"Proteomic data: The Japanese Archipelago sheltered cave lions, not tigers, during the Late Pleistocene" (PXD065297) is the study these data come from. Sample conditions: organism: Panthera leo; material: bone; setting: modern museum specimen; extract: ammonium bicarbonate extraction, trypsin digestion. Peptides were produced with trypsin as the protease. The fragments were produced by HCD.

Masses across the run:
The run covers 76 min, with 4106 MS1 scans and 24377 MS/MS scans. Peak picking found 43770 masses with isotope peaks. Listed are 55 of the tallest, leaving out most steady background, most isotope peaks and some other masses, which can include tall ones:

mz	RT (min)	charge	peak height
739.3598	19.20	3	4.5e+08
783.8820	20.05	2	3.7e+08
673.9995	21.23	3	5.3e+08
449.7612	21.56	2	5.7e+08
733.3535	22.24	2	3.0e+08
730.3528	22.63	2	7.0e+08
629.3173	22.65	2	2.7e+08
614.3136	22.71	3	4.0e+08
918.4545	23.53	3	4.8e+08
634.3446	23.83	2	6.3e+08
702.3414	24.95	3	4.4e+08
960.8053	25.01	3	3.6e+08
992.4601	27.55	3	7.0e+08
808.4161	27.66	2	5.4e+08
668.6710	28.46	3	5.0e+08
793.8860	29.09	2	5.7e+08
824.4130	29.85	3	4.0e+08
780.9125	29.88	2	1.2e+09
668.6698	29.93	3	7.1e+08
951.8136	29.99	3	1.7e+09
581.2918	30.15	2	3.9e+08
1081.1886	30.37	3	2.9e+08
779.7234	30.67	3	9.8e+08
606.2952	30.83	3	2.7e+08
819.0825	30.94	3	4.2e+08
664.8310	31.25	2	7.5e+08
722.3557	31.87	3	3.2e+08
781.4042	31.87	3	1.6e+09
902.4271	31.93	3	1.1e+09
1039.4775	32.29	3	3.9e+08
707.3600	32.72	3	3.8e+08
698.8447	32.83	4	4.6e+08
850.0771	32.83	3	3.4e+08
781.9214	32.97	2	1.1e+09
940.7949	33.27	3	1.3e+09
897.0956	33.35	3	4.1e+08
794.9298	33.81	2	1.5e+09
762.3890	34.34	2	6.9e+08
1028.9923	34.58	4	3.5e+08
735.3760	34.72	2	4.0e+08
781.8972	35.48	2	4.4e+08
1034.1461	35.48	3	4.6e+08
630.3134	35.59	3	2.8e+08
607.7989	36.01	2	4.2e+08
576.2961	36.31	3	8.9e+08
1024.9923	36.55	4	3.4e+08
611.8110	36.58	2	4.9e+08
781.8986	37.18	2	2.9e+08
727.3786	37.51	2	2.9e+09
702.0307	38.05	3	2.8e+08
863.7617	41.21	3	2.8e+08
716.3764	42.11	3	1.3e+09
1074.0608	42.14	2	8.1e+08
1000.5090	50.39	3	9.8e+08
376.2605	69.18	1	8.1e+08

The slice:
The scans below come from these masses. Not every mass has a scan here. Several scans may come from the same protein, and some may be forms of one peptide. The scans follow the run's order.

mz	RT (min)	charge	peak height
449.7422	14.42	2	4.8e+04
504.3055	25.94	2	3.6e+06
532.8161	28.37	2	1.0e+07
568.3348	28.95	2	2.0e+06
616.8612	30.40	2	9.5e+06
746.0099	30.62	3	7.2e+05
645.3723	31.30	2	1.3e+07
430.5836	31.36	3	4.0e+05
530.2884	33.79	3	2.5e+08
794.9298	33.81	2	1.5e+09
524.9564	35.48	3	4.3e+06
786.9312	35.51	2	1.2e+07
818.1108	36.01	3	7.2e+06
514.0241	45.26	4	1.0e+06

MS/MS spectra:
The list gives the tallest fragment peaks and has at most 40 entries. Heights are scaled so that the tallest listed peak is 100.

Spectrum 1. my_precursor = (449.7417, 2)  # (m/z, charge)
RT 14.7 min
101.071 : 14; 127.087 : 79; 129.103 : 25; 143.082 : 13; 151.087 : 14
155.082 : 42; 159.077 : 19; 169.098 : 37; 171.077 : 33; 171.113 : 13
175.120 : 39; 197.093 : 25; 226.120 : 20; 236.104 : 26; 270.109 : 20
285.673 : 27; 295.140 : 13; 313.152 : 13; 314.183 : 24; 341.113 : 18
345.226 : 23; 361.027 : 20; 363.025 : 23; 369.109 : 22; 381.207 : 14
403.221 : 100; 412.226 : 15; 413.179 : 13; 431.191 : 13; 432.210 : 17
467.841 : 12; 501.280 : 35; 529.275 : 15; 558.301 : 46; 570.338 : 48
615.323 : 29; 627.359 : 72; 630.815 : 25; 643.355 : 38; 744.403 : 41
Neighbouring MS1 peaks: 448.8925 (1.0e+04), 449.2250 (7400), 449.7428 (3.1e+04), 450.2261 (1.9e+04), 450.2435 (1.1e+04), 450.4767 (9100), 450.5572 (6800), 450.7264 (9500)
Fragment annotation: none made
Leading candidate: no confident match

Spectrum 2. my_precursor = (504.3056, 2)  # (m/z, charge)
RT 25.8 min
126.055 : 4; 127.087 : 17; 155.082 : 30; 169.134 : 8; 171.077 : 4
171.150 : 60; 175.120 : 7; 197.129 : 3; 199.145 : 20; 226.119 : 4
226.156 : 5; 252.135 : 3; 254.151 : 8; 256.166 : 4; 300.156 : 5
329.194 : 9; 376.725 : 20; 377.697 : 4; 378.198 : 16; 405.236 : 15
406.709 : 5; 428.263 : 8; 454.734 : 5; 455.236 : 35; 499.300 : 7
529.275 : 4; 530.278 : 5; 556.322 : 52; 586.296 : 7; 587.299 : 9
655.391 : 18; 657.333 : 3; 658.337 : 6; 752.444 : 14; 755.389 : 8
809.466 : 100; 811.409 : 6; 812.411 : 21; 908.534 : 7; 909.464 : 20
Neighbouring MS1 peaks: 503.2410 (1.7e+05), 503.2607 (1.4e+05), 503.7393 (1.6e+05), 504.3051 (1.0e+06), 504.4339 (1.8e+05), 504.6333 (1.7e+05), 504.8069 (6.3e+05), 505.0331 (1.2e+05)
Fragment annotation:
175.120: y1 +R
329.194: y3 +GP
428.263: y4 +V
499.300: y5 +A
556.322: y6 +G
655.391: y7 +V
752.444: y8 +P
376.725: y8++
809.466: y9 +G
405.236: y9++
908.534: y10 +V
199.145: b2 +VV
256.166: b3 +G
171.150: a2
127.087: GP-CO internal
155.082: GP internal
169.134: PV-CO internal
197.129: PV internal
254.151: VGP internal
Leading candidate: VVGPVGAVGPR
Estimated confidence: 0.99

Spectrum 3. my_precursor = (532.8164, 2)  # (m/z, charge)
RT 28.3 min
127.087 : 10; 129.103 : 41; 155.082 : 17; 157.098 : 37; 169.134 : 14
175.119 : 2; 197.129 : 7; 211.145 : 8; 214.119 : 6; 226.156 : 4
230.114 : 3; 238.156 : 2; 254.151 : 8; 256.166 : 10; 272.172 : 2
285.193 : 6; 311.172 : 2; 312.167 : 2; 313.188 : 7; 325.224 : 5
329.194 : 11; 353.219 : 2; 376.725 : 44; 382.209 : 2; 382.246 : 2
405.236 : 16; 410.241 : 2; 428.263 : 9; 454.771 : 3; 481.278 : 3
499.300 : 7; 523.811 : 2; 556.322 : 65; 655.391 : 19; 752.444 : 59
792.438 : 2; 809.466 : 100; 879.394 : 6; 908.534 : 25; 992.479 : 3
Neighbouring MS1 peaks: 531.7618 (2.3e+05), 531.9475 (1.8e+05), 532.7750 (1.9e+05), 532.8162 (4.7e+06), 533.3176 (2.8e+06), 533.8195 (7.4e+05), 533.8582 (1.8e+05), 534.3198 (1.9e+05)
Relative to scan 2, this peptide measures about 57.02 Da heavier. Shared peaks include that scan's y5, y6, y7, y8, y8++, y9, y9++ and y10. Moved by the same mass: that scan's b2 to 256.166 (b3 here), b3 to 313.188 (b4 here).
Fragment annotation:
175.119: y1 +R
272.172: y2 +P
329.194: y3 +G
428.263: y4 +V
499.300: y5 +A
556.322: y6 +G
655.391: y7 +V
752.444: y8 +P
376.725: y8++
809.466: y9 +G
405.236: y9++
908.534: y10 +V
454.771: y10++
157.098: b2 +GV
256.166: b3 +V
313.188: b4 +G
410.241: b5 +P
312.167: y3-NH3
792.438: y9-NH3
238.156: b3-H2O
129.103: a2
285.193: a4
382.246: a5
523.811: parent-H2O++
127.087: GP-CO internal
155.082: GP internal
169.134: PV-CO internal
197.129: PV internal
254.151: VGP internal
311.172: GPVG internal
353.219: VVGP internal
481.278: PVGAVG internal
Leading candidate: GVVGPVGAVGPR
Estimated confidence: 0.99

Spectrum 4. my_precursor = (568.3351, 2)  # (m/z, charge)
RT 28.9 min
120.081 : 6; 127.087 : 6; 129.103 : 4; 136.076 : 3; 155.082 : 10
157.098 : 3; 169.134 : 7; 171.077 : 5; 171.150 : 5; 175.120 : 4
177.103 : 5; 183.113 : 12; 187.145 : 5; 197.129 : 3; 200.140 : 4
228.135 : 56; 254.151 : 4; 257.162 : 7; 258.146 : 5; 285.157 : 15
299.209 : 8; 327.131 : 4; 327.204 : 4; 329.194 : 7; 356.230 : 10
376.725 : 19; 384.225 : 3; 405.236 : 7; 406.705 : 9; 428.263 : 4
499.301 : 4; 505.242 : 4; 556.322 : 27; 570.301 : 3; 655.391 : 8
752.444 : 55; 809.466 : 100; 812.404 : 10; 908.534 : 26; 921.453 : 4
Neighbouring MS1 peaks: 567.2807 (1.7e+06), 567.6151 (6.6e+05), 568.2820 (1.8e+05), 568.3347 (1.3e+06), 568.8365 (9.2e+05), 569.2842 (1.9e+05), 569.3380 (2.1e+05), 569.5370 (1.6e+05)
Compared with scan 3, the neutral mass is about 71.04 Da heavier. Recurring here: that scan's y5, y6, y7, y8, y8++, y9, y9++ and y10. Moved by the same mass: that scan's b2 to 228.135 (b3 here), b3 to 327.204 (b4 here), b4 to 384.225 (b5 here).
Fragment annotation:
175.120: y1 +R
329.194: y3 +GP
428.263: y4 +V
499.301: y5 +A
556.322: y6 +G
655.391: y7 +V
752.444: y8 +P
376.725: y8++
809.466: y9 +G
405.236: y9++
908.534: y10 +V
228.135: b3 +AGV
327.204: b4 +V
384.225: b5 +G
200.140: a3
299.209: a4
356.230: a5
127.087: GP-CO internal
129.103: GV-CO internal
155.082: GP internal
157.098: GV internal
169.134: PV-CO internal
197.129: PV internal
254.151: VGP internal
285.157: GAVG internal
Leading candidate: AGVVGPVGAVGPR
Estimated confidence: 0.99

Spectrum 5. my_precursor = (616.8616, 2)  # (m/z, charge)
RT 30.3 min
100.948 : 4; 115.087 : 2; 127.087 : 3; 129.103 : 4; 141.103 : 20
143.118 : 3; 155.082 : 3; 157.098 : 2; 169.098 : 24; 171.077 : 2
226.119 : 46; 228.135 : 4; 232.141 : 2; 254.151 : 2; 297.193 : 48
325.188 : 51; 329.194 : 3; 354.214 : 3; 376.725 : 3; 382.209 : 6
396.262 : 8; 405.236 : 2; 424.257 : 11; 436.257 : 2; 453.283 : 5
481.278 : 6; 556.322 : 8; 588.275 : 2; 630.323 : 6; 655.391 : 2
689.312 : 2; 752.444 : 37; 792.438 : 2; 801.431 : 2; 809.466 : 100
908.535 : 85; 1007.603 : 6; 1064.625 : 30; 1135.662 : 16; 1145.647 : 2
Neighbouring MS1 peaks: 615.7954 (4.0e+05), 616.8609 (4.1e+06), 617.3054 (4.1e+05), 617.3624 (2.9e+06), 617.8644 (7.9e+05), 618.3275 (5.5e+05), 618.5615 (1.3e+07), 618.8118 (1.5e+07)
Against scan 4, the neutral mass is about 97.05 Da heavier. Recurring here: scan 4's y3, y6, y7, y8, y8++, y9, y9++ and y10. Moved by the same mass: that scan's b3 to 325.188 (b4 here), b4 to 424.257 (b5 here), b5 to 481.278 (b6 here).
Fragment annotation:
329.194: y3 +GPR
556.322: y6 +GAV
655.391: y7 +V
752.444: y8 +P
376.725: y8++
809.466: y9 +G
405.236: y9++
908.535: y10 +V
1007.603: y11 +V
1064.625: y12 +G
1135.662: y13 +A
169.098: b2 +PA
226.119: b3 +G
325.188: b4 +V
424.257: b5 +V
481.278: b6 +G
792.438: y9-NH3
141.103: a2
297.193: a4
396.262: a5
453.283: a6
127.087: GP-CO internal
129.103: GV-CO internal
155.082: GP internal
157.098: GV internal
228.135: AGV internal
254.151: VGP internal
Leading candidate: PAGVVGPVGAVGPR
Estimated confidence: 0.99

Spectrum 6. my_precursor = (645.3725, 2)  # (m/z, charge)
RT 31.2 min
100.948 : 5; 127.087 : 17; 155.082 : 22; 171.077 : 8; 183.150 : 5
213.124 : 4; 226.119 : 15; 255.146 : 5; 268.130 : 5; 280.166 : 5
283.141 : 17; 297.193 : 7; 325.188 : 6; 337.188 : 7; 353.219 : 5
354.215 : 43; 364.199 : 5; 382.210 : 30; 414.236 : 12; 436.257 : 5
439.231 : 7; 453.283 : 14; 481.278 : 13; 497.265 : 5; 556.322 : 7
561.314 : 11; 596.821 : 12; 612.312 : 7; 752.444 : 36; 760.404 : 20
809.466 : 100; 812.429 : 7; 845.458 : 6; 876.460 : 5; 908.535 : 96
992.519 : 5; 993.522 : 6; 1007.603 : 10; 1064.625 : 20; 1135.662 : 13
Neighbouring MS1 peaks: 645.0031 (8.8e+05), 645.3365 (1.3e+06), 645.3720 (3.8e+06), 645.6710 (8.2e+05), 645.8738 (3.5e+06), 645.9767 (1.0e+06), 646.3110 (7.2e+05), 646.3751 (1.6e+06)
Compared with scan 5, this peptide measures about 57.02 Da heavier. Recurring here: that scan's y6, y8, y9, y10, y11, y12 and y13. Moved by the same mass: scan 5's b2 to 226.119 (b3 here), b3 to 283.141 (b4 here), b4 to 382.210 (b5 here), b5 to 481.278 (b6 here).
Fragment annotation:
556.322: y6
752.444: y8 +PV
809.466: y9 +G
908.535: y10 +V
1007.603: y11 +V
1064.625: y12 +G
1135.662: y13 +A
155.082: b2 +GP
226.119: b3 +A
283.141: b4 +G
382.210: b5 +V
481.278: b6 +V
255.146: y2-NH3
364.199: b5-H2O
127.087: a2
354.215: a5
453.283: a6
325.188: PAGV internal
353.219: VVGP internal
Leading candidate: GPAGVVGPVGAVGPR
Estimated confidence: 0.99

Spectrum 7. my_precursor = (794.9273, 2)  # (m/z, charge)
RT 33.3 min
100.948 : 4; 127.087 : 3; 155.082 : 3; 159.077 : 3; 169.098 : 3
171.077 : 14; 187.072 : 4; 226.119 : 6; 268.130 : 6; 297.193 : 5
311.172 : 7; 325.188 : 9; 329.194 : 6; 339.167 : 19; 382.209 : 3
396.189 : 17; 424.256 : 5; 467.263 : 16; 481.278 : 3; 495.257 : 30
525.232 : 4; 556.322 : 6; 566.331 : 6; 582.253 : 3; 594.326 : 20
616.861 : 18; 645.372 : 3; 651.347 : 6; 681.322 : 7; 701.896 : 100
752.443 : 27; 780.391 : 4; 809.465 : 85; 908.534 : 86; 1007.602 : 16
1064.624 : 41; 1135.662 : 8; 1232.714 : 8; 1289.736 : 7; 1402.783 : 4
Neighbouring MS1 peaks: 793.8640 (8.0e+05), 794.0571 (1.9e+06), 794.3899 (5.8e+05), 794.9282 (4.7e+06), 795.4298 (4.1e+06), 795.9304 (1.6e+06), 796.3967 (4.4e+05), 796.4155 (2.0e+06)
Compared with scan 6, this peptide measures about 299.11 Da heavier. Recurring here: scan 6's y6, y8, y9, y10, y11, y12 and y13. Moved by the same mass: that scan's b3 to 525.232 (b6 here), b4 to 582.253 (b7 here), b5 to 681.322 (b8 here), b6 to 780.391 (b9 here).
Fragment annotation:
329.194: y3 +GPR
556.322: y6 +GAV
752.443: y8 +PV
809.465: y9 +G
908.534: y10 +V
1007.602: y11 +V
1064.624: y12 +G
1135.662: y13 +A
1232.714: y14 +P
616.861: y14++
1289.736: y15 +G
645.372: y15++
1402.783: y16 +P[Oxidation]
701.896: y16++
187.072: b2 +GE
525.232: b6
582.253: b7 +G
681.322: b8 +V
780.391: b9 +V
159.077: a2
127.087: GP-CO internal
155.082: GP internal
169.098: PA internal
171.077: P[Oxidation]G internal
226.119: GPA internal
268.130: P[Oxidation]GP internal
311.172: GPVG internal
325.188: PAGV internal
339.167: P[Oxidation]GPA internal
396.189: P[Oxidation]GPAG internal
424.256: PAGVV internal
481.278: PAGVVG internal
495.257: P[Oxidation]GPAGV internal
Leading candidate: GEP[Oxidation]GPAGVVGPVGAVGPR
Estimated confidence: 0.90

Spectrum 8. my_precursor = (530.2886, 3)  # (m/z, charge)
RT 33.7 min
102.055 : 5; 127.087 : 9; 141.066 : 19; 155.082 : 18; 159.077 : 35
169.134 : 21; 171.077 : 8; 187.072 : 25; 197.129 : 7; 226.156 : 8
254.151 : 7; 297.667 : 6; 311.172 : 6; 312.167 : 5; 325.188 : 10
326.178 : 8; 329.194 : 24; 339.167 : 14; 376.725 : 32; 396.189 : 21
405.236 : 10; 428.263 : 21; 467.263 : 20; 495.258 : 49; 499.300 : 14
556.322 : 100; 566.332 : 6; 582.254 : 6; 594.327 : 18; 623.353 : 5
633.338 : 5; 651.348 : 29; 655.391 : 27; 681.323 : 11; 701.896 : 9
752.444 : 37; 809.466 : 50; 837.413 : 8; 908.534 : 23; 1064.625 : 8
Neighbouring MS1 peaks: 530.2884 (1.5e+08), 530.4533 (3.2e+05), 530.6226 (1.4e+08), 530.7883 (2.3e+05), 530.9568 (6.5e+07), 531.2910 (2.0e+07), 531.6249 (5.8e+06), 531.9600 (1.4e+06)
Same neutral mass as scan 7, at another charge and at about the same time. The peaks in common include scan 7's b8, y3, y6, y8, y9, y10, y12 and y16++.
Fragment annotation:
329.194: y3 +GPR
428.263: y4 +V
499.300: y5 +A
556.322: y6 +G
655.391: y7 +V
752.444: y8 +P
376.725: y8++
809.466: y9 +G
405.236: y9++
908.534: y10 +V
1064.625: y12 +GV
701.896: y16++
187.072: b2 +GE
582.254: b7
681.323: b8 +V
837.413: b10 +VG
312.167: y3-NH3
159.077: a2
127.087: GP-CO internal
155.082: GP internal
169.134: PV-CO internal
171.077: P[Oxidation]G internal
197.129: PV internal
254.151: VGP internal
311.172: GPVG internal
325.188: PAGV internal
339.167: P[Oxidation]GPA internal
396.189: P[Oxidation]GPAG internal
495.258: P[Oxidation]GPAGV internal
102.055: E immonium
Leading candidate: GEP[Oxidation]GPAGVVGPVGAVGPR
Estimated confidence: 0.65
Runners-up: GEPGP[Oxidation]AGVVGPVGAVGPR (confidence 0.05); something else (confidence 0.30)

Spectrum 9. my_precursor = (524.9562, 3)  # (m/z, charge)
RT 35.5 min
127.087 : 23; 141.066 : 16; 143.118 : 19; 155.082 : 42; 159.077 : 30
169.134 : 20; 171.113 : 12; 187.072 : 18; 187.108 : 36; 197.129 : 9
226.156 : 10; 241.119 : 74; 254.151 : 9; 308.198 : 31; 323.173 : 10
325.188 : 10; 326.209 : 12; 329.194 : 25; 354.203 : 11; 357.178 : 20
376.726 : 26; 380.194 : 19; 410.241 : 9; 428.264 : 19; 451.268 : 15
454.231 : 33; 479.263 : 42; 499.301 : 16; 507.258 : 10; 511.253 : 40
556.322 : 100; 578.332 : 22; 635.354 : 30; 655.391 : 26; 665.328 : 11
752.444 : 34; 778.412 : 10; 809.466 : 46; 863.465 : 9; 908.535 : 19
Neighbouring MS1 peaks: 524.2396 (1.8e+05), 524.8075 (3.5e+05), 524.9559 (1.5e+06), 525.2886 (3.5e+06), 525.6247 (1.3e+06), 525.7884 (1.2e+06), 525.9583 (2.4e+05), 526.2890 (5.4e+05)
Against scan 7, the neutral mass is about 15.99 Da lighter. The peaks in common include that scan's b2, y3, y6, y8, y9 and y10. Moved by the same mass: that scan's b8 to 665.328.
Fragment annotation:
329.194: y3 +GPR
428.264: y4 +V
499.301: y5 +A
556.322: y6 +G
655.391: y7 +V
752.444: y8 +P
376.726: y8++
809.466: y9 +G
908.535: y10 +V
187.072: b2 +GE
665.328: b8
159.077: a2
254.151: VGP internal
323.173: PGPA internal
325.188: PAGV internal
380.194: PGPAG internal
479.263: PGPAGV internal
Leading candidate: GEPGPAGVVGPVGAVGPR
Estimated confidence: 0.99

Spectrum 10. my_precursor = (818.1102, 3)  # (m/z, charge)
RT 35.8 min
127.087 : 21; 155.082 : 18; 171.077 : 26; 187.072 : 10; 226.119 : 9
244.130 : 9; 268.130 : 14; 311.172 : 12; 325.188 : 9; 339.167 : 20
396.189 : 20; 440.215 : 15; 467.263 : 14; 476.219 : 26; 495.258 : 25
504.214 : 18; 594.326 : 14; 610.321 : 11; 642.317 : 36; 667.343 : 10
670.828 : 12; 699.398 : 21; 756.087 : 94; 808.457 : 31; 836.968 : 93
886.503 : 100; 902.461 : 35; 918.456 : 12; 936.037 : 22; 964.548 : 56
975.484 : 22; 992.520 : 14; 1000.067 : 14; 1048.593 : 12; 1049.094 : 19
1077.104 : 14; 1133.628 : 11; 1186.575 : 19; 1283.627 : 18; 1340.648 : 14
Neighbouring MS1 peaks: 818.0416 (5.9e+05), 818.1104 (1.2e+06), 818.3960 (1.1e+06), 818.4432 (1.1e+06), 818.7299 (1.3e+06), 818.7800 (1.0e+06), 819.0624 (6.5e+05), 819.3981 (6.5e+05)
Fragment annotation:
808.457: y17++
836.968: y18++ +G
886.503: y19++ +V
936.037: y20++ +V
964.548: y21++ +G
1000.067: y22++ +A
1048.593: y23++ +P
1077.104: y24++ +G
1133.628: y25++ +P[Oxidation]
756.087: y25+++
187.072: b2 +GE
226.119: GPA internal
268.130: P[Oxidation]GP internal
311.172: GPVG internal
325.188: PAGV internal
339.167: P[Oxidation]GPA internal
396.189: P[Oxidation]GPAG internal
495.258: P[Oxidation]GPAGV internal
1049.094: y23++ M+1
Leading candidate: GEP[Oxidation]GPAGVVGPVGAVGPRGPTGPQGIR
Estimated confidence: 0.40
Runners-up: something else (confidence 0.60)

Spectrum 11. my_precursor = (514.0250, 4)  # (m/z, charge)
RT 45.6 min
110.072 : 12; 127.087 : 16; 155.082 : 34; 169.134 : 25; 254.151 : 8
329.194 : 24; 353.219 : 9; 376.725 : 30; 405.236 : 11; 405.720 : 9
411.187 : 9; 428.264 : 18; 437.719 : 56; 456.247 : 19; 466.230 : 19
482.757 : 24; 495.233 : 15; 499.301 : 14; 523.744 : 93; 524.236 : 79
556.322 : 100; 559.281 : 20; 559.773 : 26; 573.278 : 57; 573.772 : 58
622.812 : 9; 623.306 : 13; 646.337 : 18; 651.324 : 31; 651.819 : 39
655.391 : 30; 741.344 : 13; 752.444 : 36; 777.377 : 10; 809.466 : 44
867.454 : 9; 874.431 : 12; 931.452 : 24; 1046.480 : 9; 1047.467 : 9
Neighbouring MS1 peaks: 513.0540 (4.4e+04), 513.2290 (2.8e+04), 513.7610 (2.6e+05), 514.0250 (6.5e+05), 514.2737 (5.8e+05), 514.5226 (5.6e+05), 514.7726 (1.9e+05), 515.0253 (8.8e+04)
Against scan 7, the neutral mass is about 464.23 Da heavier. The peaks in common include that scan's y3, y6, y8 and y9. Moved by the same mass: scan 7's b7 to 1046.480 (b11 here).
Fragment annotation:
329.194: y3 +GPR
428.264: y4 +V
499.301: y5 +A
556.322: y6 +G
655.391: y7 +V
752.444: y8 +P
376.725: y8++
809.466: y9 +G
405.236: y9++
411.187: b8++
495.233: b10++ +PA
1046.480: b11 +G
523.744: b11++
573.278: b12++ +V
622.812: b13++ +V
651.324: b14++ +G
127.087: GP-CO internal
155.082: GP internal
254.151: VGP internal
353.219: VVGP internal
110.072: H immonium
Leading candidate: HGNRGEP[Oxidation]GPAGVVGPVGAVGPR
Estimated confidence: 0.75
Runners-up: something else (confidence 0.25)

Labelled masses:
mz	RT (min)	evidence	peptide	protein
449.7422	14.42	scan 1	unknown	-
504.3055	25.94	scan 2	VVGPVGAVGPR	COL1A2
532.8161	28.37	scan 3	GVVGPVGAVGPR	COL1A2
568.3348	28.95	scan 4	AGVVGPVGAVGPR	COL1A2
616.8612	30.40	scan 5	PAGVVGPVGAVGPR	COL1A2
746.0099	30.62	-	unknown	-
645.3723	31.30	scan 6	GPAGVVGPVGAVGPR	COL1A2
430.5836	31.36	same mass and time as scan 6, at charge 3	GPAGVVGPVGAVGPR	COL1A2
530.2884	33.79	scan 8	GEP[Oxidation]GPAGVVGPVGAVGPR (uncertain)	COL1A2, if the peptide is right
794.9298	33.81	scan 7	GEP[Oxidation]GPAGVVGPVGAVGPR	COL1A2
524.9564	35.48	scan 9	GEPGPAGVVGPVGAVGPR	COL1A2
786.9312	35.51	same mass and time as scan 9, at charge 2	GEPGPAGVVGPVGAVGPR	COL1A2
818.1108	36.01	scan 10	GEP[Oxidation]GPAGVVGPVGAVGPRGPTGPQGIR (only a guess)	COL1A2, if the peptide is right
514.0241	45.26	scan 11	HGNRGEP[Oxidation]GPAGVVGPVGAVGPR (uncertain)	COL1A2, if the peptide is right

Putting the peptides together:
- Scans 2, 3, 4, 5, 6, 7 and 9: 6 peptides of Collagen type I alpha 2 chain (COL1A2, A0A8C8XMR9, Panthera leo). These scans cover residues 980-997 of its 1367 residues. Scans 8, 10 and 11 may belong here too.